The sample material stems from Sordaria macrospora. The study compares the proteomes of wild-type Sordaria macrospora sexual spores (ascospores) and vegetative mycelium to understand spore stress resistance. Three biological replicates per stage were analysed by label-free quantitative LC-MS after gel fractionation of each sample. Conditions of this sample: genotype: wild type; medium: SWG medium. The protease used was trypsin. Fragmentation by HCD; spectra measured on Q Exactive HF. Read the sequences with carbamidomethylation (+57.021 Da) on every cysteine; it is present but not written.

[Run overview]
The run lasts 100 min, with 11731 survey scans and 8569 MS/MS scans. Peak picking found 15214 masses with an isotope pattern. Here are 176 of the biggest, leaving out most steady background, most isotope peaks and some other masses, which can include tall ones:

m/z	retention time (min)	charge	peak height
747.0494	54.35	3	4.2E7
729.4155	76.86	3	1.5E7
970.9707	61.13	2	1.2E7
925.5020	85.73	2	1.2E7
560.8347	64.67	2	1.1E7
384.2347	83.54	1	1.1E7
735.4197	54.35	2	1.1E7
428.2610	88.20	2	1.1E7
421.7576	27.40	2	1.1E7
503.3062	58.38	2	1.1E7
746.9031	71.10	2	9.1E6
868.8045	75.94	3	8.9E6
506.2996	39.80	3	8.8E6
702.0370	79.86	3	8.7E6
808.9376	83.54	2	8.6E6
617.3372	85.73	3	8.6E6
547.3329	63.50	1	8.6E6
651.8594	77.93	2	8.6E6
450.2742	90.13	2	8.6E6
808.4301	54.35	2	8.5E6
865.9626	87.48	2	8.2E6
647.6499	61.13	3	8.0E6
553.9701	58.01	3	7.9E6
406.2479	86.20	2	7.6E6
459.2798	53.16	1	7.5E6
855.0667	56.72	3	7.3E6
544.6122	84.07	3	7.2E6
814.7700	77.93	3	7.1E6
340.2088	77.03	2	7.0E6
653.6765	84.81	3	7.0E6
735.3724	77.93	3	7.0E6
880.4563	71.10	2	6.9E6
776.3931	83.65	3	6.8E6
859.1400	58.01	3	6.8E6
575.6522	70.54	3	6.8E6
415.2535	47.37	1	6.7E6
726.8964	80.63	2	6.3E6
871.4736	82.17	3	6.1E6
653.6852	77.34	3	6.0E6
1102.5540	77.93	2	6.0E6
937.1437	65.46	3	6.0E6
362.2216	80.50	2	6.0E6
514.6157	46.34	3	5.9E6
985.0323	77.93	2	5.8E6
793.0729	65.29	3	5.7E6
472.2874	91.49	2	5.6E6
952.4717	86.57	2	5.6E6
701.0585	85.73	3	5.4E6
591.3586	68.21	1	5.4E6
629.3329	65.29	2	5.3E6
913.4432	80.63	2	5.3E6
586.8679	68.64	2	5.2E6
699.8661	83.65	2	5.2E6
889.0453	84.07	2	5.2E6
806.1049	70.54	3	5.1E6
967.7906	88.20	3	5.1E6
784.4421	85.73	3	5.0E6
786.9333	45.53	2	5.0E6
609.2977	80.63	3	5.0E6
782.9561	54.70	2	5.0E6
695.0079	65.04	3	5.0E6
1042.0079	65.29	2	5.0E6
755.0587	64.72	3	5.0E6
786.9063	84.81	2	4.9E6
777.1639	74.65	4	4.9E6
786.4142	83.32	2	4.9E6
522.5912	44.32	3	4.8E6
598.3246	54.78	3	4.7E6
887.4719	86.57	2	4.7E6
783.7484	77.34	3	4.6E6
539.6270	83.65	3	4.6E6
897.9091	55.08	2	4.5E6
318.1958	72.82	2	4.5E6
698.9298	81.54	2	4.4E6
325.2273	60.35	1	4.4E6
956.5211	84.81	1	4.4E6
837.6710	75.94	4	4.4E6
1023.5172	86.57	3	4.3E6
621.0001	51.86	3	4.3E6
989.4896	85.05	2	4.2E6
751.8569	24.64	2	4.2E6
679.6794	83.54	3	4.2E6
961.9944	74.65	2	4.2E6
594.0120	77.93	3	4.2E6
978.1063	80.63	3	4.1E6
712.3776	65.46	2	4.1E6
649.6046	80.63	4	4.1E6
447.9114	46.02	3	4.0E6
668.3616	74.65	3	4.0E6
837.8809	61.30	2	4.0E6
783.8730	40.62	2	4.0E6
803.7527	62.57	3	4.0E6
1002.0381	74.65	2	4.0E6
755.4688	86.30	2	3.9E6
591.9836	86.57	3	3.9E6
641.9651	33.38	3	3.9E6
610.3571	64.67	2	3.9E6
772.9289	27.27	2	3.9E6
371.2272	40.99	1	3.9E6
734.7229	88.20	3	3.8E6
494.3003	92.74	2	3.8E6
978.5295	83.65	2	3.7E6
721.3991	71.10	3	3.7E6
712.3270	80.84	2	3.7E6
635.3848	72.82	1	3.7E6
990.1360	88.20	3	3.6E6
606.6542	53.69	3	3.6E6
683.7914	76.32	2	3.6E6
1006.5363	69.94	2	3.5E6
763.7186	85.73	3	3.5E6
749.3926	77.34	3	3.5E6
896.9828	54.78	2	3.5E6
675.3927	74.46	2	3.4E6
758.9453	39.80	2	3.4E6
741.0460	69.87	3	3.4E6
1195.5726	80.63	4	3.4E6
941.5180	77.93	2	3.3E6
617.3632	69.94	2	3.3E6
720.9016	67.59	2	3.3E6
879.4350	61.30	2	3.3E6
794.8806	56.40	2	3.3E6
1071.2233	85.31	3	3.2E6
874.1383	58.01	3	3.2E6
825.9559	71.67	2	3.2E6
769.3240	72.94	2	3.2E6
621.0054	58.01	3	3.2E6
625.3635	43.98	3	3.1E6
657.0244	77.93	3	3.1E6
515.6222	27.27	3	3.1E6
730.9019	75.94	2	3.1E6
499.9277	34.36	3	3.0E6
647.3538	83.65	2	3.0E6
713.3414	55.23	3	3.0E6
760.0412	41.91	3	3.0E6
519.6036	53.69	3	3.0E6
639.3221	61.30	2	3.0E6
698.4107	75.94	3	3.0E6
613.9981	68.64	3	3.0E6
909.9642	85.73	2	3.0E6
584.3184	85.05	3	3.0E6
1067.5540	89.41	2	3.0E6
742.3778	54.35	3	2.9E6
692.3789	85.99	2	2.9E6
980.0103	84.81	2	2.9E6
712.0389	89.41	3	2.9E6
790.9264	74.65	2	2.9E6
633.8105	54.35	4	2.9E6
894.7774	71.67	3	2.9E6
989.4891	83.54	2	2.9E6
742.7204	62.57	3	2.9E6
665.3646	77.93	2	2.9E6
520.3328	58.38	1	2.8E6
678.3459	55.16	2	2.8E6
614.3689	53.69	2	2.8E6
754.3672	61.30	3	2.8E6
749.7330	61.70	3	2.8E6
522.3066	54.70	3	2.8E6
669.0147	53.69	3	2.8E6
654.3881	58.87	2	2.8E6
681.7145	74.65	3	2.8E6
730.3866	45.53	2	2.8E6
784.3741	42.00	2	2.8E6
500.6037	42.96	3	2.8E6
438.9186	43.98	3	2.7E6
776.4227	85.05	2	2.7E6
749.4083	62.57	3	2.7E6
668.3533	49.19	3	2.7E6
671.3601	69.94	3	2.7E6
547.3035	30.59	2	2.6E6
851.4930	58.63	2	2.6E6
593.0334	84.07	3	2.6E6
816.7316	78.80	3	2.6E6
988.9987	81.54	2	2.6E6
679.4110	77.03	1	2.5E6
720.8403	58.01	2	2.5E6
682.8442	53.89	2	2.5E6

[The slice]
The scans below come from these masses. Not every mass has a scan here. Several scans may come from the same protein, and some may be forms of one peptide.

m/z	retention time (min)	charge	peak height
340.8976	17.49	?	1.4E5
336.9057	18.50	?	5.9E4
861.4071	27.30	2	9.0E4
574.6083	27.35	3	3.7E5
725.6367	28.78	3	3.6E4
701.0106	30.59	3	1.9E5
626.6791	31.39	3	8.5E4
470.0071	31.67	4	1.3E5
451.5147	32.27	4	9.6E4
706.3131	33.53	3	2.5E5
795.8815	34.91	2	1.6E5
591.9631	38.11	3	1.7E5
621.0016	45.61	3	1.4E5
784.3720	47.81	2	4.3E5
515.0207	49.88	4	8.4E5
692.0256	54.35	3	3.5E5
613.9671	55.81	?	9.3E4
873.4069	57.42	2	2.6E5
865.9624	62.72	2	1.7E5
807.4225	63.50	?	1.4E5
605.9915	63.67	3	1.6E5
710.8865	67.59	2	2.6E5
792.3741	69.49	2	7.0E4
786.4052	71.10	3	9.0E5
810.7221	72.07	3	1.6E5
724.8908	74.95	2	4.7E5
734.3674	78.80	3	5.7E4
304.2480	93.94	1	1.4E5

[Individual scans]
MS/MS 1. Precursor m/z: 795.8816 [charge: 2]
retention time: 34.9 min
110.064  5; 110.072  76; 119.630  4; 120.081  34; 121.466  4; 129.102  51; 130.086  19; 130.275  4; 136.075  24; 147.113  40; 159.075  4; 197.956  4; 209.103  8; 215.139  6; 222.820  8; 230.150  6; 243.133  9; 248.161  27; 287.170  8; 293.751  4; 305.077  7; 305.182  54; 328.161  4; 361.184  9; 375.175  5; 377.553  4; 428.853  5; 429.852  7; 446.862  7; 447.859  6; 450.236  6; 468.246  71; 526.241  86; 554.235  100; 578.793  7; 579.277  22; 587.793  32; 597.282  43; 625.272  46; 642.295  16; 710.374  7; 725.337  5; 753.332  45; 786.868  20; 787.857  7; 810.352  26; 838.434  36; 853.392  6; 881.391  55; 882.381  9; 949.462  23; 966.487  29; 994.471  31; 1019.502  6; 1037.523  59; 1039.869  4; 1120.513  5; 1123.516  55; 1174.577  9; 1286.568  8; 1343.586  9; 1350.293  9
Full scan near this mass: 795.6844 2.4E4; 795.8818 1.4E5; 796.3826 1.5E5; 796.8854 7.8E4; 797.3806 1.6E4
Top hit: (pyro)-QGTFHAQGAIEYGTK
Estimated probability: 0.99
Other contenders: nothing close
Fragment assignments:
110.064  5 (none); 110.072  76 (imm(H)); 119.630  4 (none); 120.081  34 (imm(F)); 121.466  4 (none); 129.102  51 (y1-18); 130.086  19 (y1-17); 130.275  4 (none); 136.075  24 (imm(Y)); 147.113  40 (y1); 159.075  4 (internal GT); 197.956  4 (none); 209.103  8 (internal HA); 215.139  6 (internal IE-28); 222.820  8 (none); 230.150  6 (y2-18); 243.133  9 (internal IE); 248.161  27 (y2); 287.170  8 (y3-18); 293.751  4 (none); 305.077  7 (none); 305.182  54 (y3); 328.161  4 (internal AQGA); 361.184  9 (none); 375.175  5 (none); 377.553  4 (none); 428.853  5 (none); 429.852  7 (none); 446.862  7 (none); 447.859  6 (none); 450.236  6 (y4-18); 468.246  71 (y4); 526.241  86 (a5); 554.235  100 (b5); 578.793  7 (y11-18(2+)); 579.277  22 (y5-18); 587.793  32 (y11(2+)); 597.282  43 (y5); 625.272  46 (b6); 642.295  16 (none); 710.374  7 (y6); 725.337  5 (a7); 753.332  45 (b7); 786.868  20 (prec-18(2+)); 787.857  7 (none); 810.352  26 (b8); 838.434  36 (y8); 853.392  6 (a9); 881.391  55 (b9); 882.381  9 (none); 949.462  23 (y9-17); 966.487  29 (y9); 994.471  31 (b10); 1019.502  6 (y10-18); 1037.523  59 (y10); 1039.869  4 (none); 1120.513  5 (none); 1123.516  55 (b11); 1174.577  9 (y11); 1286.568  8 (b12); 1343.586  9 (b13); 1350.293  9 (none)

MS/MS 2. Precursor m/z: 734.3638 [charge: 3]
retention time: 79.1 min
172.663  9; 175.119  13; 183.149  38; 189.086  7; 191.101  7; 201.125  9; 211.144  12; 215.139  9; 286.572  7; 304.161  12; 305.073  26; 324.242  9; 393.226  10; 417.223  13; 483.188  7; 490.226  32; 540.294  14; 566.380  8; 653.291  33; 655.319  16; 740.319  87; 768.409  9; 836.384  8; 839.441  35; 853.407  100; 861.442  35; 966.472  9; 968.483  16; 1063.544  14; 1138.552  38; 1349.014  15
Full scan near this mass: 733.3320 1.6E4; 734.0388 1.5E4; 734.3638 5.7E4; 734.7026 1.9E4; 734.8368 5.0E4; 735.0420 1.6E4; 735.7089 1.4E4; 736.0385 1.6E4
Top hit: APVLLM(ox)GYYNPLLSYGEER
Estimated probability: 0.90
Other contenders: nothing close
Fragment assignments:
172.663  9 (none); 175.119  13 (y1); 183.149  38 (internal PL-28); 189.086  7 (none); 191.101  7 (none); 201.125  9 (internal LS); 211.144  12 (internal PL); 215.139  9 (none); 286.572  7 (none); 304.161  12 (y2); 305.073  26 (none); 324.242  9 (none); 393.226  10 (none); 417.223  13 (none); 483.188  7 (none); 490.226  32 (y4); 540.294  14 (none); 566.380  8 (none); 653.291  33 (y5); 655.319  16 (none); 740.319  87 (y6); 768.409  9 (none); 836.384  8 (y7-17); 839.441  35 (none); 853.407  100 (y7); 861.442  35 (b8); 966.472  9 (y8); 968.483  16 (none); 1063.544  14 (y9); 1138.552  38 (b10); 1349.014  15 (none)

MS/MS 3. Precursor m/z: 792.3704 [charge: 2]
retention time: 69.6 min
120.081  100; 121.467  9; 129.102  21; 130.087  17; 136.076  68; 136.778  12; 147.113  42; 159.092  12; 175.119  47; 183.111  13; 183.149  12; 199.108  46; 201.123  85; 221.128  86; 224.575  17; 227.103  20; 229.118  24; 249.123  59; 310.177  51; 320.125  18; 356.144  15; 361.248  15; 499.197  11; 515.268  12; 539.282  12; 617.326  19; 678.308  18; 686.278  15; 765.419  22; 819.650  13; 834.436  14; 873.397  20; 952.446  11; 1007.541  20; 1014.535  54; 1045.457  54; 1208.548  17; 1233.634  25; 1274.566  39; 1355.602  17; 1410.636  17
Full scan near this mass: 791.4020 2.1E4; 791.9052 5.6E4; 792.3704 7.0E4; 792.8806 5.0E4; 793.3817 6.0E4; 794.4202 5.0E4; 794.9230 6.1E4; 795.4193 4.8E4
Top hit: DIFQQIYDTQYK + a sodium ion in place of a proton (+21.982 Da) (site open)
Estimated probability: 0.90
Other contenders: nothing close
Fragment assignments:
120.081  100 (imm(F)); 121.467  9 (none); 129.102  21 (y1-18); 130.087  17 (y1-17); 136.076  68 (imm(Y)); 136.778  12 (none); 147.113  42 (y1); 159.092  12 (none); 175.119  47 (none); 183.111  13 (none); 183.149  12 (none); 199.108  46 (none); 201.123  85 (a2); 221.128  86 (none); 224.575  17 (none); 227.103  20 (none); 229.118  24 (b2); 249.123  59 (none); 310.177  51 (y2); 320.125  18 (none); 356.144  15 (none); 361.248  15 (none); 499.197  11 (none); 515.268  12 (none); 539.282  12 (y4); 617.326  19 (none); 678.308  18 (y10(2+)); 686.278  15 (none); 765.419  22 (none); 819.650  13 (none); 834.436  14 (none); 873.397  20 (none); 952.446  11 (y7); 1007.541  20 (none); 1014.535  54 (none); 1045.457  54 (b8); 1208.548  17 (y9); 1233.634  25 (none); 1274.566  39 (b10); 1355.602  17 (y10); 1410.636  17 (none)

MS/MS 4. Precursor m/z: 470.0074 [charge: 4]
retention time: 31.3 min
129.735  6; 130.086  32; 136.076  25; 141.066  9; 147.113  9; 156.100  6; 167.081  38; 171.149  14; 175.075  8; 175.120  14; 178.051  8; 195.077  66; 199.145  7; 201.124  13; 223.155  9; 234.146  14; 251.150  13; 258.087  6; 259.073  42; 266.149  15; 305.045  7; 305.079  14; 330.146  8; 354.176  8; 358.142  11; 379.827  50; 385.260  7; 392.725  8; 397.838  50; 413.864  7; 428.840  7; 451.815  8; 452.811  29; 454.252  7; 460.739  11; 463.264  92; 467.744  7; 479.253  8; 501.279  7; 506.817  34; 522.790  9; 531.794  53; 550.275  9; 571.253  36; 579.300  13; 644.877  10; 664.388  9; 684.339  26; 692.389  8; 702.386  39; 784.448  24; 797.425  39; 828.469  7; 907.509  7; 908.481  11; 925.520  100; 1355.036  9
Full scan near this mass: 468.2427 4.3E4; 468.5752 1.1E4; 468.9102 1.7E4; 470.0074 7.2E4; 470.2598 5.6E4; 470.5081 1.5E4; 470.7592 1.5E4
Top hit: QM(ox)VVDILHPNRPNISK
Estimated probability: 0.90
Other contenders: nothing close
Fragment assignments:
129.735  6 (none); 130.086  32 (y1-17); 136.076  25 (none); 141.066  9 (none); 147.113  9 (y1); 156.100  6 (none); 167.081  38 (none); 171.149  14 (internal VV-28); 175.075  8 (none); 175.120  14 (none); 178.051  8 (none); 195.077  66 (none); 199.145  7 (internal VV); 201.124  13 (internal IS); 223.155  9 (internal LH-28); 234.146  14 (y2); 251.150  13 (internal LH); 258.087  6 (b2-18); 259.073  42 (b2-17); 266.149  15 (none); 305.045  7 (none); 305.079  14 (none); 330.146  8 (none); 354.176  8 (none); 358.142  11 (b3-17); 379.827  50 (none); 385.260  7 (none); 392.725  8 (none); 397.838  50 (none); 413.864  7 (none); 428.840  7 (none); 451.815  8 (none); 452.811  29 (none); 454.252  7 (none); 460.739  11 (none); 463.264  92 (y8(2+)); 467.744  7 (b8-18(2+)); 479.253  8 (none); 501.279  7 (none); 506.817  34 (none); 522.790  9 (y9-18(2+)); 531.794  53 (y9(2+)); 550.275  9 (none); 571.253  36 (b5-18); 579.300  13 (internal PNRPN); 644.877  10 (y11(2+)); 664.388  9 (none); 684.339  26 (b6-18); 692.389  8 (internal PNRPNI); 702.386  39 (y12(2+)); 784.448  24 (none); 797.425  39 (b7-18); 828.469  7 (y7); 907.509  7 (y8-18); 908.481  11 (none); 925.520  100 (y8); 1355.036  9 (none)

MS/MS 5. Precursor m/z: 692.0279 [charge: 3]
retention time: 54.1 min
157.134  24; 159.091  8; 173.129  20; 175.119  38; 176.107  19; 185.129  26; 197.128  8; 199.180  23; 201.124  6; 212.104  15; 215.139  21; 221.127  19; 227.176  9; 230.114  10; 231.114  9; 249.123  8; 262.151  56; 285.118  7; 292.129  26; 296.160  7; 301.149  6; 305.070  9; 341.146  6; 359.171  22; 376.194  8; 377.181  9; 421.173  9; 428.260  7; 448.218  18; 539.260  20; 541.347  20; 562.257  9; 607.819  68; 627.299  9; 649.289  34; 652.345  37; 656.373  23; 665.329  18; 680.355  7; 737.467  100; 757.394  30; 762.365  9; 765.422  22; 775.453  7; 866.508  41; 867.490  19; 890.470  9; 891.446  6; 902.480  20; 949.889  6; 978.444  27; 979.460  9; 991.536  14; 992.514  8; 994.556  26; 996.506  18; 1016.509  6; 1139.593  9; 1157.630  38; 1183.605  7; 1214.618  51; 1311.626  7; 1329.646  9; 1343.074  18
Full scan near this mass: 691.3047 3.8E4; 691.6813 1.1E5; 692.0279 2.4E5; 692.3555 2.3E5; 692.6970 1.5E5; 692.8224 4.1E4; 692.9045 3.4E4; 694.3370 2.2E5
Top hit: FTQAIALDPTNHILYSNR
Estimated probability: 0.99
Other contenders: nothing close
Fragment assignments:
157.134  24 (none); 159.091  8 (none); 173.129  20 (none); 175.119  38 (y1); 176.107  19 (none); 185.129  26 (none); 197.128  8 (none); 199.180  23 (none); 201.124  6 (none); 212.104  15 (none); 215.139  21 (none); 221.127  19 (a2); 227.176  9 (none); 230.114  10 (none); 231.114  9 (b2-18); 249.123  8 (b2); 262.151  56 (none); 285.118  7 (none); 292.129  26 (none); 296.160  7 (none); 301.149  6 (internal TQA); 305.070  9 (none); 341.146  6 (none); 359.171  22 (b3-18); 376.194  8 (y3); 377.181  9 (b3); 421.173  9 (none); 428.260  7 (none); 448.218  18 (b4); 539.260  20 (y4); 541.347  20 (none); 562.257  9 (none); 607.819  68 (y10(2+)); 627.299  9 (none); 649.289  34 (none); 652.345  37 (y5); 656.373  23 (none); 665.329  18 (y11(2+)); 680.355  7 (none); 737.467  100 (none); 757.394  30 (y13(2+)); 762.365  9 (none); 765.422  22 (y6); 775.453  7 (none); 866.508  41 (none); 867.490  19 (none); 890.470  9 (none); 891.446  6 (none); 902.480  20 (y7); 949.889  6 (none); 978.444  27 (none); 979.460  9 (none); 991.536  14 (none); 992.514  8 (none); 994.556  26 (none); 996.506  18 (none); 1016.509  6 (y8); 1139.593  9 (none); 1157.630  38 (none); 1183.605  7 (none); 1214.618  51 (y10); 1311.626  7 (y11-18); 1329.646  9 (y11); 1343.074  18 (none)

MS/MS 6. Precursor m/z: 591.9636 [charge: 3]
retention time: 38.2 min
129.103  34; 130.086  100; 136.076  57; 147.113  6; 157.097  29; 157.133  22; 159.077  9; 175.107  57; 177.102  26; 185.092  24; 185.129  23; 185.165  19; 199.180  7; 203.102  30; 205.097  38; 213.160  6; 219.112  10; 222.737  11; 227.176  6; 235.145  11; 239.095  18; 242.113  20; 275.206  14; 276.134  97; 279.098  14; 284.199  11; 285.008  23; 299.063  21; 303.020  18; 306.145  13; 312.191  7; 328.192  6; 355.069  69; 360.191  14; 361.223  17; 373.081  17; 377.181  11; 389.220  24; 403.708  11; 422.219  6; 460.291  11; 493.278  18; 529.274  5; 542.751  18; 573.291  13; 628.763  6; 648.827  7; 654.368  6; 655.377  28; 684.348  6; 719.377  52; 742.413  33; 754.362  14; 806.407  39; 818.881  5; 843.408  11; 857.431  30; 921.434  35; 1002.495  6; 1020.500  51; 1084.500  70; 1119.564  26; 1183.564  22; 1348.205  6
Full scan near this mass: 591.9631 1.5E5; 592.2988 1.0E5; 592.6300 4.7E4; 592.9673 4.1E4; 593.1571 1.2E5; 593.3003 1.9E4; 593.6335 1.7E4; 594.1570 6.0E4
Top hit: TTGFALVYDSPEAM(ox)KK
Estimated probability: 0.99
Other contenders: nothing close
Fragment assignments:
129.103  34 (y1-18); 130.086  100 (y1-17); 136.076  57 (imm(Y)); 147.113  6 (y1); 157.097  29 (none); 157.133  22 (internal AL-28); 159.077  9 (internal TG); 175.107  57 (a2); 177.102  26 (internal GF-28); 185.092  24 (b2-18); 185.129  23 (internal AL); 185.165  19 (internal LV-28); 199.180  7 (none); 203.102  30 (b2); 205.097  38 (internal GF); 213.160  6 (internal LV); 219.112  10 (internal FA); 222.737  11 (none); 227.176  6 (none); 235.145  11 (none); 239.095  18 (none); 242.113  20 (b3-18); 275.206  14 (y2); 276.134  97 (internal GFA); 279.098  14 (internal YD); 284.199  11 (internal ALV); 285.008  23 (none); 299.063  21 (none); 303.020  18 (none); 306.145  13 (internal TGF); 312.191  7 (none); 328.192  6 (y6-64(2+)); 355.069  69 (none); 360.191  14 (y6(2+)); 361.223  17 (none); 373.081  17 (none); 377.181  11 (internal TGFA); 389.220  24 (internal GFAL); 403.708  11 (y7(2+)); 422.219  6 (none); 460.291  11 (none); 493.278  18 (y4); 529.274  5 (none); 542.751  18 (y9(2+)); 573.291  13 (none); 628.763  6 (none); 648.827  7 (y11(2+)); 654.368  6 (none); 655.377  28 (y6-64); 684.348  6 (y12(2+)); 719.377  52 (y6); 742.413  33 (y7-64); 754.362  14 (none); 806.407  39 (y7); 818.881  5 (none); 843.408  11 (none); 857.431  30 (y8-64); 921.434  35 (y8); 1002.495  6 (none); 1020.500  51 (y9-64); 1084.500  70 (y9); 1119.564  26 (y10-64); 1183.564  22 (y10); 1348.205  6 (none)

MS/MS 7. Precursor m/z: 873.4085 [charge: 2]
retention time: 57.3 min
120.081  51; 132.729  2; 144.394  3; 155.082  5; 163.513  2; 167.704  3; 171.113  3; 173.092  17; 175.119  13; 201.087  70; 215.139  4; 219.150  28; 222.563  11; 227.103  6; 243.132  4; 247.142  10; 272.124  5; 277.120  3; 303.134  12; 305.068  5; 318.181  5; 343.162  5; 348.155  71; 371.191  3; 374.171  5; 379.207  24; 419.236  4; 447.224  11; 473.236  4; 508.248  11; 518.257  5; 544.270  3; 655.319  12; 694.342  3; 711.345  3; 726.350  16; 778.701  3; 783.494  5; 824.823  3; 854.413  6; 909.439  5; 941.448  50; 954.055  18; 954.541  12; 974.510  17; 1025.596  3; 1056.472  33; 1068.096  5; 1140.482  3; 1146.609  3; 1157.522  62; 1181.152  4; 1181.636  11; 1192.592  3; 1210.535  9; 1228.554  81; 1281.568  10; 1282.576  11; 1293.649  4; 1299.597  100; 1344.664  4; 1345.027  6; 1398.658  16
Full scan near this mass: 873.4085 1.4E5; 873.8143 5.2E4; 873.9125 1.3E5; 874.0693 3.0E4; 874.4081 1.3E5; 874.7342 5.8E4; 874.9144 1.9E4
Top hit: AEFVAATDSQAFEGFR
Estimated probability: 0.99
Other contenders: nothing close
Fragment assignments:
120.081  51 (imm(F)); 132.729  2 (none); 144.394  3 (none); 155.082  5 (none); 163.513  2 (none); 167.704  3 (none); 171.113  3 (internal VA); 173.092  17 (a2); 175.119  13 (y1); 201.087  70 (b2); 215.139  4 (none); 219.150  28 (internal FV-28); 222.563  11 (none); 227.103  6 (none); 243.132  4 (none); 247.142  10 (internal FV); 272.124  5 (none); 277.120  3 (internal EF); 303.134  12 (none); 305.068  5 (none); 318.181  5 (internal FVA); 343.162  5 (none); 348.155  71 (b3); 371.191  3 (none); 374.171  5 (none); 379.207  24 (y3); 419.236  4 (none); 447.224  11 (b4); 473.236  4 (none); 508.248  11 (y4); 518.257  5 (b5); 544.270  3 (none); 655.319  12 (y5); 694.342  3 (none); 711.345  3 (none); 726.350  16 (y6); 778.701  3 (none); 783.494  5 (none); 824.823  3 (none); 854.413  6 (y7); 909.439  5 (none); 941.448  50 (y8); 954.055  18 (none); 954.541  12 (none); 974.510  17 (none); 1025.596  3 (none); 1056.472  33 (y9); 1068.096  5 (none); 1140.482  3 (y10-17); 1146.609  3 (none); 1157.522  62 (y10); 1181.152  4 (none); 1181.636  11 (none); 1192.592  3 (none); 1210.535  9 (y11-18); 1228.554  81 (y11); 1281.568  10 (y12-18); 1282.576  11 (y12-17); 1293.649  4 (none); 1299.597  100 (y12); 1344.664  4 (none); 1345.027  6 (none); 1398.658  16 (y13)

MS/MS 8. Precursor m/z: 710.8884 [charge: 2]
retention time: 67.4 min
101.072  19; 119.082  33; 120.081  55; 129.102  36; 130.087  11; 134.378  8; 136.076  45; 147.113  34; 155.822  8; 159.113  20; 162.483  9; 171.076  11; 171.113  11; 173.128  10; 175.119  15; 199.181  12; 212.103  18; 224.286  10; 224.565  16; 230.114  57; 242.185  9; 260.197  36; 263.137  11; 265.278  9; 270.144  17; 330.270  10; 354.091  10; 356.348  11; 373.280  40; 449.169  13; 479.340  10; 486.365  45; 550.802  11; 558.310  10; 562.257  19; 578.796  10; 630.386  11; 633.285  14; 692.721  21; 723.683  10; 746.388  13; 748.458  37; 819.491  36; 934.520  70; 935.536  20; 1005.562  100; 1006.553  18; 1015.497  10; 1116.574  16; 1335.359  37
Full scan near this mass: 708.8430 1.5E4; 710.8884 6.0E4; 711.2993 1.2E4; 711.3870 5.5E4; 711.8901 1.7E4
Top hit: VSTQADAFDILLK
Estimated probability: 0.99
Other contenders: nothing close
Fragment assignments:
101.072  19 (imm(Q)); 119.082  33 (none); 120.081  55 (imm(F)); 129.102  36 (y1-18); 130.087  11 (y1-17); 134.378  8 (none); 136.076  45 (none); 147.113  34 (y1); 155.822  8 (none); 159.113  20 (a2); 162.483  9 (none); 171.076  11 (none); 171.113  11 (none); 173.128  10 (none); 175.119  15 (none); 199.181  12 (none); 212.103  18 (internal TQ-18); 224.286  10 (none); 224.565  16 (none); 230.114  57 (internal TQ); 242.185  9 (y2-18); 260.197  36 (y2); 263.137  11 (none); 265.278  9 (none); 270.144  17 (b3-18); 330.270  10 (none); 354.091  10 (none); 356.348  11 (none); 373.280  40 (y3); 449.169  13 (internal DAFD); 479.340  10 (none); 486.365  45 (y4); 550.802  11 (none); 558.310  10 (y10-18(2+)); 562.257  19 (none); 578.796  10 (none); 630.386  11 (none); 633.285  14 (none); 692.721  21 (none); 723.683  10 (none); 746.388  13 (none); 748.458  37 (y6); 819.491  36 (y7); 934.520  70 (y8); 935.536  20 (none); 1005.562  100 (y9); 1006.553  18 (none); 1015.497  10 (none); 1116.574  16 (none); 1335.359  37 (none)

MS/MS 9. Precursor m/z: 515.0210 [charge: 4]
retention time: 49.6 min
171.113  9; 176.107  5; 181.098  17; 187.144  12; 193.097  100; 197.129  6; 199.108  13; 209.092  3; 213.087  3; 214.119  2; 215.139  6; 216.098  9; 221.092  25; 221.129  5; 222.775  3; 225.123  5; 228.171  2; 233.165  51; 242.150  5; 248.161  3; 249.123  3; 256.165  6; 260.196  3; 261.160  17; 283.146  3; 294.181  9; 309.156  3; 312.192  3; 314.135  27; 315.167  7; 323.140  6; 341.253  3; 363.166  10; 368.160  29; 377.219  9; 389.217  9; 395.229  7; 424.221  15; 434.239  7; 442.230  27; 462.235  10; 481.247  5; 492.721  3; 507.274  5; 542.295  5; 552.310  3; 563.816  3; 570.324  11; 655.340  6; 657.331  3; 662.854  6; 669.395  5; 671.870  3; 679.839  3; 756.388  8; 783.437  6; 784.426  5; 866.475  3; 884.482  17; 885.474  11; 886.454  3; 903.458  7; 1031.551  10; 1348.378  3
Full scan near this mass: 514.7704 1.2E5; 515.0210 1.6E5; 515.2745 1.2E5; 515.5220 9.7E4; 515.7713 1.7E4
Top hit: none found

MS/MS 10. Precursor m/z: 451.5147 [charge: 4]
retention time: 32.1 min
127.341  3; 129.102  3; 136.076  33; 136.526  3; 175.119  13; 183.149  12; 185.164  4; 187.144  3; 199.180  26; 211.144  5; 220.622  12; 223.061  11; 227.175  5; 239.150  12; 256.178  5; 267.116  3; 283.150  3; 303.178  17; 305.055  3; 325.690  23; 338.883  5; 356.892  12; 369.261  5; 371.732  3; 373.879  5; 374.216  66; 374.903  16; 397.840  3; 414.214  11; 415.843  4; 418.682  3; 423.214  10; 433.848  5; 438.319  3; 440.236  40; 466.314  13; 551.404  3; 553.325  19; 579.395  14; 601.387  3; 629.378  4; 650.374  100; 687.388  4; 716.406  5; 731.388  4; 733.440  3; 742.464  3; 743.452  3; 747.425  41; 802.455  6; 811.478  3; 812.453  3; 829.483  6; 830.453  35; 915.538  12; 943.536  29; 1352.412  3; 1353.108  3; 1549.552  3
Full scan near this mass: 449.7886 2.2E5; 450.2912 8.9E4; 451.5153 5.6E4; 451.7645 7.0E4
Top hit: ILVRPLYSNPPIHGAR
Estimated probability: 0.98
Other contenders: nothing close
Fragment assignments:
127.341  3 (none); 129.102  3 (none); 136.076  33 (imm(Y)); 136.526  3 (none); 175.119  13 (y1); 183.149  12 (internal PL-28); 185.164  4 (none); 187.144  3 (none); 199.180  26 (a2); 211.144  5 (internal PL); 220.622  12 (y4(2+)); 223.061  11 (none); 227.175  5 (b2); 239.150  12 (none); 256.178  5 (internal VR); 267.116  3 (none); 283.150  3 (none); 303.178  17 (y3); 305.055  3 (none); 325.690  23 (y6(2+)); 338.883  5 (none); 356.892  12 (none); 369.261  5 (internal LVR); 371.732  3 (none); 373.879  5 (none); 374.216  66 (y7(2+)); 374.903  16 (none); 397.840  3 (none); 414.214  11 (none); 415.843  4 (none); 418.682  3 (none); 423.214  10 (y4-17); 433.848  5 (none); 438.319  3 (none); 440.236  40 (y4); 466.314  13 (internal LVRP); 551.404  3 (a5); 553.325  19 (y5); 579.395  14 (b5); 601.387  3 (none); 629.378  4 (none); 650.374  100 (y6); 687.388  4 (none); 716.406  5 (none); 731.388  4 (none); 733.440  3 (none); 742.464  3 (none); 743.452  3 (none); 747.425  41 (y7); 802.455  6 (none); 811.478  3 (none); 812.453  3 (none); 829.483  6 (none); 830.453  35 (none); 915.538  12 (none); 943.536  29 (none); 1352.412  3 (none); 1353.108  3 (none); 1549.552  3 (none)

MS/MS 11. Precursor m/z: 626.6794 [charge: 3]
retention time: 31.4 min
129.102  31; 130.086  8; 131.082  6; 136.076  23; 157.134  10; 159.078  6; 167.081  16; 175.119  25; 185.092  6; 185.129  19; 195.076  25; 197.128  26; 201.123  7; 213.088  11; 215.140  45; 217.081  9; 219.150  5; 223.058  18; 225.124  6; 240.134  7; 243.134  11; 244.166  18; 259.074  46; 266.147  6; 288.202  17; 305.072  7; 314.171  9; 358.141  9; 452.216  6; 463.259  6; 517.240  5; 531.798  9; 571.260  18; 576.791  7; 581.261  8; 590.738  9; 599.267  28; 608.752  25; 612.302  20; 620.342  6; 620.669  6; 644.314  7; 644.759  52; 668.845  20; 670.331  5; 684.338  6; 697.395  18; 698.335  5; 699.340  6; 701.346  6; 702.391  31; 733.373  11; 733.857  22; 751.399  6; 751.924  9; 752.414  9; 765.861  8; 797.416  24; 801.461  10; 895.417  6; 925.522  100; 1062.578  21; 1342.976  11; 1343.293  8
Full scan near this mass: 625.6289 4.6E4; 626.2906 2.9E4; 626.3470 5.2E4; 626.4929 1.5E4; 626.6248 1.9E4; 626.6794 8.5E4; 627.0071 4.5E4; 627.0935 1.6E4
Top hit: QM(ox)VVDILHPNRPNISK with an M+1 precursor
Estimated probability: 0.90
Other contenders: nothing close
Fragment assignments:
129.102  31 (y1-18); 130.086  8 (y1-17); 131.082  6 (none); 136.076  23 (none); 157.134  10 (none); 159.078  6 (none); 167.081  16 (none); 175.119  25 (none); 185.092  6 (none); 185.129  19 (none); 195.076  25 (none); 197.128  26 (none); 201.123  7 (none); 213.088  11 (none); 215.140  45 (none); 217.081  9 (none); 219.150  5 (none); 223.058  18 (none); 225.124  6 (none); 240.134  7 (none); 243.134  11 (none); 244.166  18 (none); 259.074  46 (b2-17); 266.147  6 (none); 288.202  17 (none); 305.072  7 (none); 314.171  9 (internal VVD); 358.141  9 (b3-17); 452.216  6 (none); 463.259  6 (y8(2+)); 517.240  5 (none); 531.798  9 (y9(2+)); 571.260  18 (b5-18); 576.791  7 (none); 581.261  8 (none); 590.738  9 (none); 599.267  28 (none); 608.752  25 (none); 612.302  20 (none); 620.342  6 (prec-18(3+)); 620.669  6 (prec-17(3+)); 644.314  7 (none); 644.759  52 (none); 668.845  20 (none); 670.331  5 (none); 684.338  6 (b6-18); 697.395  18 (y6-17); 698.335  5 (none); 699.340  6 (none); 701.346  6 (none); 702.391  31 (y12(2+)); 733.373  11 (none); 733.857  22 (none); 751.399  6 (none); 751.924  9 (y13(2+)); 752.414  9 (none); 765.861  8 (none); 797.416  24 (b7-18); 801.461  10 (y14(2+)); 895.417  6 (none); 925.522  100 (y8); 1062.578  21 (y9); 1342.976  11 (none); 1343.293  8 (none)

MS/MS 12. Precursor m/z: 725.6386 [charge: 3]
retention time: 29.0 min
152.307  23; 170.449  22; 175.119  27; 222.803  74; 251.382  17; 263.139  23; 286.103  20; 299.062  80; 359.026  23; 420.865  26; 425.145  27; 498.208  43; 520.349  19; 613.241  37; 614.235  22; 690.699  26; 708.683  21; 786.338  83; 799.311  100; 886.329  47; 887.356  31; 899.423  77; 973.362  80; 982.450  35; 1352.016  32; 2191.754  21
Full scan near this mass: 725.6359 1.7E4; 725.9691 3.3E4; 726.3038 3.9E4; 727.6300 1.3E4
Top hit: YVVHGDDITSDSSGEDCYR
Estimated probability: 0.99
Other contenders: nothing close
Fragment assignments:
152.307  23 (none); 170.449  22 (none); 175.119  27 (y1); 222.803  74 (none); 251.382  17 (none); 263.139  23 (b2); 286.103  20 (none); 299.062  80 (none); 359.026  23 (none); 420.865  26 (none); 425.145  27 (none); 498.208  43 (y3); 520.349  19 (none); 613.241  37 (y4); 614.235  22 (none); 690.699  26 (none); 708.683  21 (none); 786.338  83 (b7); 799.311  100 (y6); 886.329  47 (y7); 887.356  31 (none); 899.423  77 (b8); 973.362  80 (y8); 982.450  35 (b9-18); 1352.016  32 (none); 2191.754  21 (none)

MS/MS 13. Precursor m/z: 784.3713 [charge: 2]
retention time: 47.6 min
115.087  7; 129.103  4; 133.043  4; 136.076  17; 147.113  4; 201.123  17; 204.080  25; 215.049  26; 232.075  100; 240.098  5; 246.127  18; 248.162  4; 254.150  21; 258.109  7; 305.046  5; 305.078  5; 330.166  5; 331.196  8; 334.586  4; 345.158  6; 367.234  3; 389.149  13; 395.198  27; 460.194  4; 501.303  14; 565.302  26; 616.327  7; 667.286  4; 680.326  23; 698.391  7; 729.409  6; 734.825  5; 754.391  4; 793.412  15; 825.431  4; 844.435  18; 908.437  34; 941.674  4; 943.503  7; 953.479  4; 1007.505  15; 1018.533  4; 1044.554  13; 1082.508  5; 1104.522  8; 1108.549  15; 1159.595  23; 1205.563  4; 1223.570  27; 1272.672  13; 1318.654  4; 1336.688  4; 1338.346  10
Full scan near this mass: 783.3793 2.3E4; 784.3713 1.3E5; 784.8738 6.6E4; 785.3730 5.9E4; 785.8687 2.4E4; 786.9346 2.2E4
Top hit: ACIDTVDIDGIM(ox)TK
Estimated probability: 0.99
Other contenders: nothing close
Fragment assignments:
115.087  7 (none); 129.103  4 (y1-18); 133.043  4 (imm(C(cam))); 136.076  17 (none); 147.113  4 (y1); 201.123  17 (internal TV); 204.080  25 (a2); 215.049  26 (none); 232.075  100 (b2); 240.098  5 (none); 246.127  18 (none); 248.162  4 (y2); 254.150  21 (none); 258.109  7 (none); 305.046  5 (none); 305.078  5 (none); 330.166  5 (internal IDT); 331.196  8 (y3-64); 334.586  4 (none); 345.158  6 (b3); 367.234  3 (none); 389.149  13 (internal CID); 395.198  27 (y3); 460.194  4 (b4); 501.303  14 (y5-64); 565.302  26 (y5); 616.327  7 (y6-64); 667.286  4 (none); 680.326  23 (y6); 698.391  7 (none); 729.409  6 (y7-64); 734.825  5 (none); 754.391  4 (none); 793.412  15 (y7); 825.431  4 (none); 844.435  18 (y8-64); 908.437  34 (y8); 941.674  4 (none); 943.503  7 (y9-64); 953.479  4 (none); 1007.505  15 (y9); 1018.533  4 (none); 1044.554  13 (y10-64); 1082.508  5 (none); 1104.522  8 (none); 1108.549  15 (y10); 1159.595  23 (none); 1205.563  4 (y11-18); 1223.570  27 (y11); 1272.672  13 (y12-64); 1318.654  4 (y12-18); 1336.688  4 (y12); 1338.346  10 (none)

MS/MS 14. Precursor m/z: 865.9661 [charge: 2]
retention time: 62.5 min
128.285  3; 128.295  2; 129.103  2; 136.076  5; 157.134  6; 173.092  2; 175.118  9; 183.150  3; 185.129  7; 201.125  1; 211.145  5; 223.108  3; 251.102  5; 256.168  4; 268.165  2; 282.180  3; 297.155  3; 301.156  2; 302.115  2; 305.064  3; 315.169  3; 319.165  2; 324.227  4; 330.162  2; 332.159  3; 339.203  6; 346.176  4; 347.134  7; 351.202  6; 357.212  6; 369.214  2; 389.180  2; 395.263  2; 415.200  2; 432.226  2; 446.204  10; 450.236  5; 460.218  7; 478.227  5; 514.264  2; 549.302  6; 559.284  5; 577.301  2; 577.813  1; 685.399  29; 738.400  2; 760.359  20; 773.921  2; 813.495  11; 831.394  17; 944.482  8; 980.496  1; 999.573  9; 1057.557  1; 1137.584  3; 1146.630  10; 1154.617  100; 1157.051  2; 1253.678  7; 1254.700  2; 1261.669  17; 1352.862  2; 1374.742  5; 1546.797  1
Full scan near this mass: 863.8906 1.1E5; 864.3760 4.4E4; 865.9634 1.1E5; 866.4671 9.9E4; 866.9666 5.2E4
Top hit: GGLSYVPLIAPATSNDR
Estimated probability: 0.90
Other contenders: nothing close
Fragment assignments:
128.285  3 (none); 128.295  2 (none); 129.103  2 (none); 136.076  5 (imm(Y)); 157.134  6 (internal IA-28); 173.092  2 (internal AT); 175.118  9 (y1); 183.150  3 (internal PL-28); 185.129  7 (internal IA); 201.125  1 (internal LS); 211.145  5 (internal PL); 223.108  3 (internal SY-28); 251.102  5 (internal SY); 256.168  4 (none); 268.165  2 (none); 282.180  3 (internal IAP); 297.155  3 (b4-18); 301.156  2 (none); 302.115  2 (none); 305.064  3 (none); 315.169  3 (b4); 319.165  2 (none); 324.227  4 (internal PLI); 330.162  2 (none); 332.159  3 (none); 339.203  6 (none); 346.176  4 (none); 347.134  7 (none); 351.202  6 (none); 357.212  6 (none); 369.214  2 (none); 389.180  2 (none); 395.263  2 (internal PLIA); 415.200  2 (none); 432.226  2 (none); 446.204  10 (none); 450.236  5 (a5); 460.218  7 (b5-18); 478.227  5 (b5); 514.264  2 (none); 549.302  6 (a6); 559.284  5 (b6-18); 577.301  2 (b6); 577.813  1 (y11(2+)); 685.399  29 (none); 738.400  2 (none); 760.359  20 (y7); 773.921  2 (none); 813.495  11 (none); 831.394  17 (y8); 944.482  8 (y9); 980.496  1 (none); 999.573  9 (none); 1057.557  1 (y10); 1137.584  3 (y11-17); 1146.630  10 (none); 1154.617  100 (y11); 1157.051  2 (none); 1253.678  7 (y12); 1254.700  2 (none); 1261.669  17 (none); 1352.862  2 (none); 1374.742  5 (none); 1546.797  1 (none)

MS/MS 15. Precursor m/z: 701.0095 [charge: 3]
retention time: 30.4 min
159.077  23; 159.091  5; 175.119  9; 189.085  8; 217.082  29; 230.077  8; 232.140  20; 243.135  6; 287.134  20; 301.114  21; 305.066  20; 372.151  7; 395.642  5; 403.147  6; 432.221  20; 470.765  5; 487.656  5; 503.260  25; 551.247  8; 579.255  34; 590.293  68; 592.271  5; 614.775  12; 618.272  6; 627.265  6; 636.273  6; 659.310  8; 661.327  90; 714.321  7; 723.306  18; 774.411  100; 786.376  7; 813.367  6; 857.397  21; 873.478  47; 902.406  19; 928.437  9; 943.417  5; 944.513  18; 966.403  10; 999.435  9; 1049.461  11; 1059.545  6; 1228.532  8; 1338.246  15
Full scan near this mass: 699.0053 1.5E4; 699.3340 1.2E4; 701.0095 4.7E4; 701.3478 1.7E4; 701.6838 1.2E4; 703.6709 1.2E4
Top hit: SADEKPSAAANDAVLASAAEGR
Estimated probability: 0.99
Other contenders: nothing close
Fragment assignments:
159.077  23 (b2); 159.091  5 (none); 175.119  9 (y1); 189.085  8 (none); 217.082  29 (none); 230.077  8 (internal ND); 232.140  20 (y2); 243.135  6 (none); 287.134  20 (y6-17(2+)); 301.114  21 (internal AND); 305.066  20 (none); 372.151  7 (internal AAND); 395.642  5 (none); 403.147  6 (b4); 432.221  20 (y4); 470.765  5 (none); 487.656  5 (none); 503.260  25 (y5); 551.247  8 (none); 579.255  34 (b12(2+)); 590.293  68 (y6); 592.271  5 (none); 614.775  12 (b13(2+)); 618.272  6 (none); 627.265  6 (none); 636.273  6 (none); 659.310  8 (none); 661.327  90 (y7); 714.321  7 (none); 723.306  18 (none); 774.411  100 (y8); 786.376  7 (b8); 813.367  6 (none); 857.397  21 (b9); 873.478  47 (y9); 902.406  19 (none); 928.437  9 (b10); 943.417  5 (none); 944.513  18 (y10); 966.403  10 (none); 999.435  9 (none); 1049.461  11 (none); 1059.545  6 (y11); 1228.532  8 (b13); 1338.246  15 (none)

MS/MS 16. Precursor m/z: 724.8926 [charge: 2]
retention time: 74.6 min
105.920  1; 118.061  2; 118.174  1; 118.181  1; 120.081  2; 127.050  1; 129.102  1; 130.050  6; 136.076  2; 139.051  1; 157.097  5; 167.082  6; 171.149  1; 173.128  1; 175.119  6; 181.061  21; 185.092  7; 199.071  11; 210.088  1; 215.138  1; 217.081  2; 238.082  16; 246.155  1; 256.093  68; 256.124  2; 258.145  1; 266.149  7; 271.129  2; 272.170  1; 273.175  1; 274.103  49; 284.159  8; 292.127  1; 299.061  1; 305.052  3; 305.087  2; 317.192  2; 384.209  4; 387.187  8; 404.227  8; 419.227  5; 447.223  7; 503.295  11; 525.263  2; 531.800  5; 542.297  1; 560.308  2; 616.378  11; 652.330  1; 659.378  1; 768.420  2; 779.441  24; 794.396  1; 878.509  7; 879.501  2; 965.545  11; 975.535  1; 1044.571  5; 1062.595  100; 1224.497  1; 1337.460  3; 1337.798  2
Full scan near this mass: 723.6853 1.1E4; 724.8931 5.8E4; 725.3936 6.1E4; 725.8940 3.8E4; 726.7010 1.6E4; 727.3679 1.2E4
Top hit: (ac)-SSGLPSVYIVSAAR
Estimated probability: 0.99
Other contenders: nothing close
Fragment assignments:
105.920  1 (none); 118.061  2 (none); 118.174  1 (none); 118.181  1 (none); 120.081  2 (none); 127.050  1 (none); 129.102  1 (none); 130.050  6 (b1); 136.076  2 (imm(Y)); 139.051  1 (none); 157.097  5 (internal PS-28); 167.082  6 (internal PS-18); 171.149  1 (none); 173.128  1 (none); 175.119  6 (y1); 181.061  21 (none); 185.092  7 (internal PS); 199.071  11 (b2-18); 210.088  1 (none); 215.138  1 (none); 217.081  2 (b2); 238.082  16 (none); 246.155  1 (y2); 256.093  68 (b3-18); 256.124  2 (none); 258.145  1 (internal SGL); 266.149  7 (internal PSV-18); 271.129  2 (none); 272.170  1 (none); 273.175  1 (none); 274.103  49 (b3); 284.159  8 (internal PSV); 292.127  1 (none); 299.061  1 (none); 305.052  3 (none); 305.087  2 (none); 317.192  2 (y3); 384.209  4 (none); 387.187  8 (b4); 404.227  8 (y4); 419.227  5 (none); 447.223  7 (internal PSVY); 503.295  11 (y5); 525.263  2 (none); 531.800  5 (y10(2+)); 542.297  1 (none); 560.308  2 (internal PSVYI); 616.378  11 (y6); 652.330  1 (b7-18); 659.378  1 (internal PSVYIV); 768.420  2 (none); 779.441  24 (y7); 794.396  1 (none); 878.509  7 (y8); 879.501  2 (none); 965.545  11 (y9); 975.535  1 (none); 1044.571  5 (none); 1062.595  100 (y10); 1224.497  1 (none); 1337.460  3 (none); 1337.798  2 (none)

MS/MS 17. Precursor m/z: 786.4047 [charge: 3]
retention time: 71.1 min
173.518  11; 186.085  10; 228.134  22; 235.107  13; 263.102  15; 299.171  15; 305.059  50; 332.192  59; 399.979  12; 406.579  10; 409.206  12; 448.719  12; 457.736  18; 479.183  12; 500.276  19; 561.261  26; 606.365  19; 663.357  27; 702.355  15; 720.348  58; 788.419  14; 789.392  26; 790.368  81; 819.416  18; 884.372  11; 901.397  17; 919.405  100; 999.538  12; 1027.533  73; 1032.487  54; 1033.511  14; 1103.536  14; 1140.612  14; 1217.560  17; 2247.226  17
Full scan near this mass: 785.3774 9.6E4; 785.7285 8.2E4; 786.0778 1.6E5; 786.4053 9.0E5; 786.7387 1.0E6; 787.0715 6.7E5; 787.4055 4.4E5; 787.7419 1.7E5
Top hit: FDTDKLPPILNALETQNN(deam)GQK
Estimated probability: 0.95
Other contenders: FDTDKLPPILNALETQN(deam)NGQK (0.05)
The doubt is over which residue is modified.
Fragment assignments under the best match:
173.518  11 (none); 186.085  10 (internal NA); 228.134  22 (internal LN); 235.107  13 (a2); 263.102  15 (b2); 299.171  15 (internal LNA); 305.059  50 (none); 332.192  59 (y3); 399.979  12 (none); 406.579  10 (none); 409.206  12 (b7(2+)); 448.719  12 (none); 457.736  18 (b8(2+)); 479.183  12 (b4); 500.276  19 (none); 561.261  26 (y5); 606.365  19 (none); 663.357  27 (b12(2+)); 702.355  15 (b6-18); 720.348  58 (b6); 788.419  14 (none); 789.392  26 (none); 790.368  81 (y7); 819.416  18 (y15(2+)); 884.372  11 (none); 901.397  17 (y8-18); 919.405  100 (y8); 999.538  12 (none); 1027.533  73 (b9); 1032.487  54 (y9); 1033.511  14 (b19-17(2+)); 1103.536  14 (y10); 1140.612  14 (b10); 1217.560  17 (y11); 2247.226  17 (none)

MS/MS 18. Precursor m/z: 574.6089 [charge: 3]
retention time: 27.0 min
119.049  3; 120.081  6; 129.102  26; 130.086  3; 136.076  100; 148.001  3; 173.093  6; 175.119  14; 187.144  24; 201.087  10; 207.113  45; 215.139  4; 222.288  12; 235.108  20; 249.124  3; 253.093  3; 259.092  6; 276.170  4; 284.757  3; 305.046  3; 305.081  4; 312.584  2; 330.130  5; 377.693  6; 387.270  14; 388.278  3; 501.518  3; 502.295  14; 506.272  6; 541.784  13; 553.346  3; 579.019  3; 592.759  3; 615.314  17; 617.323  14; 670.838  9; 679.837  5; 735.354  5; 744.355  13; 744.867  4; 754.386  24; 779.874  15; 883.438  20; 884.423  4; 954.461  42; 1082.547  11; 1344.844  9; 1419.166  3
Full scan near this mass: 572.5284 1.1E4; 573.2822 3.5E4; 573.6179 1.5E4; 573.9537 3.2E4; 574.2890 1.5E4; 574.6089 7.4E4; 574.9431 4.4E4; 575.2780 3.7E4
Top hit: YAEEFKAEHDDLVR
Estimated probability: 0.99
Other contenders: nothing close
Fragment assignments:
119.049  3 (none); 120.081  6 (imm(F)); 129.102  26 (none); 130.086  3 (none); 136.076  100 (imm(Y)); 148.001  3 (none); 173.093  6 (internal AE-28); 175.119  14 (y1); 187.144  24 (none); 201.087  10 (internal AE); 207.113  45 (a2); 215.139  4 (none); 222.288  12 (none); 235.108  20 (b2); 249.124  3 (none); 253.093  3 (internal HD); 259.092  6 (internal EE); 276.170  4 (internal FK); 284.757  3 (none); 305.046  3 (none); 305.081  4 (none); 312.584  2 (none); 330.130  5 (internal AEE); 377.693  6 (y6(2+)); 387.270  14 (y3); 388.278  3 (none); 501.518  3 (none); 502.295  14 (y4); 506.272  6 (none); 541.784  13 (y9(2+)); 553.346  3 (none); 579.019  3 (none); 592.759  3 (none); 615.314  17 (y10(2+)); 617.323  14 (y5); 670.838  9 (y11-18(2+)); 679.837  5 (y11(2+)); 735.354  5 (y12-18(2+)); 744.355  13 (y12(2+)); 744.867  4 (none); 754.386  24 (y6); 779.874  15 (y13(2+)); 883.438  20 (none); 884.423  4 (none); 954.461  42 (y8); 1082.547  11 (y9); 1344.844  9 (none); 1419.166  3 (none)

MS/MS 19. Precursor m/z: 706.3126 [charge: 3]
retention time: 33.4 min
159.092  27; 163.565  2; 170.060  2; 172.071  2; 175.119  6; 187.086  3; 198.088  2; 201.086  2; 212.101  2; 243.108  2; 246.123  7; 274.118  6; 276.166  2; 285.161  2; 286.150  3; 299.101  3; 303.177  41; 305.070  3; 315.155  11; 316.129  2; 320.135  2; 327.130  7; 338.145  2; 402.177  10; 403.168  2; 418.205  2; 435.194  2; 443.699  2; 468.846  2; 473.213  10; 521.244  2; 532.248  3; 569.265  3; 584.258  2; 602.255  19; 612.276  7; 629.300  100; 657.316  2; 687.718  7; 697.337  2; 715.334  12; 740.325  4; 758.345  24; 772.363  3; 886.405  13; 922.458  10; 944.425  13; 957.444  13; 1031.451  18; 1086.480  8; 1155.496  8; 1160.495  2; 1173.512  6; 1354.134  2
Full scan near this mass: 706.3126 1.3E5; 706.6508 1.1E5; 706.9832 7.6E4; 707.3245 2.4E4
Top hit: TYHAEIGNAESWEPNDQR
Estimated probability: 0.99
Other contenders: nothing close
Fragment assignments:
159.092  27 (imm(W)); 163.565  2 (none); 170.060  2 (none); 172.071  2 (internal GN); 175.119  6 (y1); 187.086  3 (none); 198.088  2 (none); 201.086  2 (internal AE); 212.101  2 (internal PN); 243.108  2 (internal GNA); 246.123  7 (internal SW-28); 274.118  6 (internal SW); 276.166  2 (none); 285.161  2 (none); 286.150  3 (y2-17); 299.101  3 (none); 303.177  41 (y2); 305.070  3 (none); 315.155  11 (y5(2+)); 316.129  2 (internal WE); 320.135  2 (internal HAE-18); 327.130  7 (internal PND); 338.145  2 (internal HAE); 402.177  10 (b3); 403.168  2 (none); 418.205  2 (y3); 435.194  2 (b8-17(2+)); 443.699  2 (none); 468.846  2 (none); 473.213  10 (b4); 521.244  2 (none); 532.248  3 (y4); 569.265  3 (none); 584.258  2 (none); 602.255  19 (b5); 612.276  7 (y5-17); 629.300  100 (y5); 657.316  2 (none); 687.718  7 (none); 697.337  2 (b6-18); 715.334  12 (b6); 740.325  4 (y6-18); 758.345  24 (y6); 772.363  3 (b7); 886.405  13 (b8); 922.458  10 (none); 944.425  13 (y7); 957.444  13 (b9); 1031.451  18 (y8); 1086.480  8 (b10); 1155.496  8 (b11-18); 1160.495  2 (y9); 1173.512  6 (b11); 1354.134  2 (none)

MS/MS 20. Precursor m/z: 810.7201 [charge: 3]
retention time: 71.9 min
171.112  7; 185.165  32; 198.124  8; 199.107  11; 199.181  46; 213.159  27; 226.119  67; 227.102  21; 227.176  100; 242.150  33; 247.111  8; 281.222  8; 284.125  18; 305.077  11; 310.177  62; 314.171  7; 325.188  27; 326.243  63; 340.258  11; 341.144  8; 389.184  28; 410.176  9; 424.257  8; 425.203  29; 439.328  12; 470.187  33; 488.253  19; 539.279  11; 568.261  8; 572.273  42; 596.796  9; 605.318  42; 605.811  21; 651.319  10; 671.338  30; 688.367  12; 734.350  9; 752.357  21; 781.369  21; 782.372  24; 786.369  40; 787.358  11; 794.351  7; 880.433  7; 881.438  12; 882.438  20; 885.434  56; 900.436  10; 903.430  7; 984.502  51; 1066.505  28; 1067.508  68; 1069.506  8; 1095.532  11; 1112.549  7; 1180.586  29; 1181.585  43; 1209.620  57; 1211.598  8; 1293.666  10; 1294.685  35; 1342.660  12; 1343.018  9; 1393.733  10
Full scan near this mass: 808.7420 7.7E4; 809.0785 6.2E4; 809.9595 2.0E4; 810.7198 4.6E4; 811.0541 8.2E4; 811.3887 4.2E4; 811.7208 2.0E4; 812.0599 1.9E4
Top hit: LQM(ox)VYTPEGGEPQVVDVFDYK
Estimated probability: 0.99
Other contenders: nothing close
Fragment assignments:
171.112  7 (none); 185.165  32 (none); 198.124  8 (none); 199.107  11 (none); 199.181  46 (none); 213.159  27 (none); 226.119  67 (none); 227.102  21 (none); 227.176  100 (none); 242.150  33 (b2); 247.111  8 (none); 281.222  8 (none); 284.125  18 (internal PEG); 305.077  11 (none); 310.177  62 (y2); 314.171  7 (internal VVD); 325.188  27 (b3-64); 326.243  63 (none); 340.258  11 (none); 341.144  8 (internal PEGG); 389.184  28 (b3); 410.176  9 (internal M(ox)VY); 424.257  8 (b4-64); 425.203  29 (y3); 439.328  12 (none); 470.187  33 (internal PEGGE); 488.253  19 (b4); 539.279  11 (internal PQVVD); 568.261  8 (none); 572.273  42 (y4); 596.796  9 (y10-17(2+)); 605.318  42 (y10(2+)); 605.811  21 (none); 651.319  10 (b5); 671.338  30 (y5); 688.367  12 (b6-64); 734.350  9 (b6-18); 752.357  21 (b6); 781.369  21 (none); 782.372  24 (y14-18(2+)); 786.369  40 (y6); 787.358  11 (none); 794.351  7 (none); 880.433  7 (none); 881.438  12 (none); 882.438  20 (none); 885.434  56 (y7); 900.436  10 (none); 903.430  7 (none); 984.502  51 (y8); 1066.505  28 (none); 1067.508  68 (none); 1069.506  8 (none); 1095.532  11 (y9-17); 1112.549  7 (y9); 1180.586  29 (none); 1181.585  43 (none); 1209.620  57 (y10); 1211.598  8 (none); 1293.666  10 (none); 1294.685  35 (none); 1342.660  12 (none); 1343.018  9 (none); 1393.733  10 (none)

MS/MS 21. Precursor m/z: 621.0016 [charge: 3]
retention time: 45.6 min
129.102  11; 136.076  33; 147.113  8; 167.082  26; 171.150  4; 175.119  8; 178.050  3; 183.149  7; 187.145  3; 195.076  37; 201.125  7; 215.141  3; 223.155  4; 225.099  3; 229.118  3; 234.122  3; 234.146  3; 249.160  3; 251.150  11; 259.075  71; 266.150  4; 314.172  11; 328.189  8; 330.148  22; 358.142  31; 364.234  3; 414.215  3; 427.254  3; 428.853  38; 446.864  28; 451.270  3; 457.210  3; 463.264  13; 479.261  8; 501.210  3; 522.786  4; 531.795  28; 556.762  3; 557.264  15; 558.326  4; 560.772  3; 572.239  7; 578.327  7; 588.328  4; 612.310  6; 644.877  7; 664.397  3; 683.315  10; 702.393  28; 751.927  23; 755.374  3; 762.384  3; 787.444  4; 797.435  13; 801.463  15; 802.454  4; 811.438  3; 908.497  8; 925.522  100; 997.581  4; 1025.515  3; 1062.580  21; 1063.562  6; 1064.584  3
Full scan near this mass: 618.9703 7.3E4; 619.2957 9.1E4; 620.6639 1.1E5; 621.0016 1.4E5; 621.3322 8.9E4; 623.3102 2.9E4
Against scan 4, the neutral mass is about 16.02 Da lighter. The peaks in common include scan 4's y1, y2, y8, y8(2+), y9(2+), y11(2+) and y12(2+).
Top hit: QMVVDILHPNRPNISK
Estimated probability: 0.90
Other contenders: nothing close
Fragment assignments:
129.102  11 (y1-18); 136.076  33 (none); 147.113  8 (y1); 167.082  26 (none); 171.150  4 (none); 175.119  8 (none); 178.050  3 (none); 183.149  7 (none); 187.145  3 (none); 195.076  37 (none); 201.125  7 (none); 215.141  3 (none); 223.155  4 (none); 225.099  3 (none); 229.118  3 (none); 234.122  3 (none); 234.146  3 (y2); 249.160  3 (none); 251.150  11 (none); 259.075  71 (none); 266.150  4 (none); 314.172  11 (internal VVD); 328.189  8 (internal VDI); 330.148  22 (none); 358.142  31 (none); 364.234  3 (internal ILH); 414.215  3 (none); 427.254  3 (internal VVDI); 428.853  38 (none); 446.864  28 (none); 451.270  3 (none); 457.210  3 (none); 463.264  13 (y8(2+)); 479.261  8 (internal DILH); 501.210  3 (none); 522.786  4 (y9-18(2+)); 531.795  28 (y9(2+)); 556.762  3 (none); 557.264  15 (none); 558.326  4 (y5); 560.772  3 (none); 572.239  7 (none); 578.327  7 (y15(3+)); 588.328  4 (none); 612.310  6 (none); 644.877  7 (y11(2+)); 664.397  3 (none); 683.315  10 (none); 702.393  28 (y12(2+)); 751.927  23 (y13(2+)); 755.374  3 (none); 762.384  3 (none); 787.444  4 (none); 797.435  13 (none); 801.463  15 (y14(2+)); 802.454  4 (none); 811.438  3 (y7-17); 908.497  8 (y8-17); 925.522  100 (y8); 997.581  4 (none); 1025.515  3 (none); 1062.580  21 (y9); 1063.562  6 (none); 1064.584  3 (none)

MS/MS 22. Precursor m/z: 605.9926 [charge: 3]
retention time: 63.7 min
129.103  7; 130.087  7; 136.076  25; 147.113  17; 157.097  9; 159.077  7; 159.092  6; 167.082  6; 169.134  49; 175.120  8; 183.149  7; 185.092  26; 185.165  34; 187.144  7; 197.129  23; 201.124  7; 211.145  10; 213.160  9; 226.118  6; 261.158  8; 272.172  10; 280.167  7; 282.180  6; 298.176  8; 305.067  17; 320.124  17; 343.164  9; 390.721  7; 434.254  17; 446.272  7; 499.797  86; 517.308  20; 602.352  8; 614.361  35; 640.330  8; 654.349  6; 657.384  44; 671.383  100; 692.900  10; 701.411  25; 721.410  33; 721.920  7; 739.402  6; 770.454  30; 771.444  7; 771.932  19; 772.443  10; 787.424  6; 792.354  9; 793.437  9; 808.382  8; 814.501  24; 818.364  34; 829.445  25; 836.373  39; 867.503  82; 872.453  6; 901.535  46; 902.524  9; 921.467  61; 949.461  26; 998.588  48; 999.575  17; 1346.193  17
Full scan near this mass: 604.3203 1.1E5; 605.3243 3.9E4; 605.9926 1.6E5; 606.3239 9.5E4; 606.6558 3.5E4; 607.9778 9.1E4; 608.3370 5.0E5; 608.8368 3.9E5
Top hit: no confident match

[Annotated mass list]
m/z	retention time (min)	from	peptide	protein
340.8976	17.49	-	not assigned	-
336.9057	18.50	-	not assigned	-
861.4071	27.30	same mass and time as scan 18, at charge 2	YAEEFKAEHDDLVR	Transketolase (A0A8S8ZPE7)
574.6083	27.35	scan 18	YAEEFKAEHDDLVR	Transketolase (A0A8S8ZPE7)
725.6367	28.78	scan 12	YVVHGDDITSDSSGEDCYR	ethanolamine-phosphate cytidylyltransferase (A0A8S8ZIR5)
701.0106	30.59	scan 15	SADEKPSAAANDAVLASAAEGR	RRM domain-containing protein (A0A8S9A4D6)
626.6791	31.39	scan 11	QM(ox)VVDILHPNRPNISK with an M+1 precursor	40S ribosomal protein S24 (A0A8S8ZZP5)
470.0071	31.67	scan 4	QM(ox)VVDILHPNRPNISK	40S ribosomal protein S24 (A0A8S8ZZP5)
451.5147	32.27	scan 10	ILVRPLYSNPPIHGAR	Aspartate aminotransferase (A0A8S8ZH96)
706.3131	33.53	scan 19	TYHAEIGNAESWEPNDQR	S-adenosyl-L-methionine-dependent methyltransferase (A0A8S8ZBU3)
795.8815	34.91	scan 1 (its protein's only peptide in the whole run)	(pyro)-QGTFHAQGAIEYGTK	Succinate--CoA ligase [ADP-forming] subunit alpha, mitochondrial (A0A8S9A0M0) (rests on one peptide)
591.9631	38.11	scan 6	TTGFALVYDSPEAM(ox)KK	40S ribosomal protein S24 (A0A8S8ZZP5)
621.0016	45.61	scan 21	QMVVDILHPNRPNISK	40S ribosomal protein S24 (A0A8S8ZZP5)
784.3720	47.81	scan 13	ACIDTVDIDGIM(ox)TK	Isocitrate dehydrogenase [NADP] (A0A8S8ZWI8)
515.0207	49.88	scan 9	not assigned	-
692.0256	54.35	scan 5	FTQAIALDPTNHILYSNR	STI1 domain-containing protein (A0A8S8ZUE7)
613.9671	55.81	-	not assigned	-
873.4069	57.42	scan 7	AEFVAATDSQAFEGFR	Tryptophan synthase (A0A8S8ZDN7)
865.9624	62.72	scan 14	GGLSYVPLIAPATSNDR	Tryptophan synthase (A0A8S8ZDN7)
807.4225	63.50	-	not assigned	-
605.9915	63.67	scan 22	not assigned	-
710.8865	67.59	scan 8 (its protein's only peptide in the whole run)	VSTQADAFDILLK	Probable acetate kinase (A0A8S8ZY34) (rests on one peptide)
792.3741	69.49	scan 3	DIFQQIYDTQYK + a sodium ion in place of a proton (+21.982 Da) (site open)	Isocitrate dehydrogenase [NADP] (A0A8S8ZWI8)
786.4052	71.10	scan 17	FDTDKLPPILNALETQNN(deam)GQK (site uncertain)	ATP synthase subunit beta (A0A8S8ZKG8)
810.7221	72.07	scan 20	LQM(ox)VYTPEGGEPQVVDVFDYK	Isocitrate dehydrogenase [NADP] (A0A8S8ZWI8)
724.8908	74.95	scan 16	(ac)-SSGLPSVYIVSAAR	acetyl-CoA C-acetyltransferase (A0A8S8ZIR3)
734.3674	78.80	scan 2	APVLLM(ox)GYYNPLLSYGEER	Tryptophan synthase (A0A8S8ZDN7)
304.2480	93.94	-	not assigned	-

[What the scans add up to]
- Scans 2, 7 and 14: 3 peptides of Tryptophan synthase (SMACR_08139, A0A8S8ZDN7). These scans cover residues 95-113, 146-162 and 627-642 of its 708 residues.
- Scans 3, 13 and 20: 3 peptides of Isocitrate dehydrogenase [NADP] (SMACR_06282, A0A8S8ZWI8). These scans cover residues 204-224, 276-287 and 413-426 of its 462 residues.
- Scans 4, 6, 11 and 21: 2 peptides of 40S ribosomal protein S24 (SMACR_06911, A0A8S8ZZP5). These scans cover residues 25-40 and 72-87 of its 136 residues.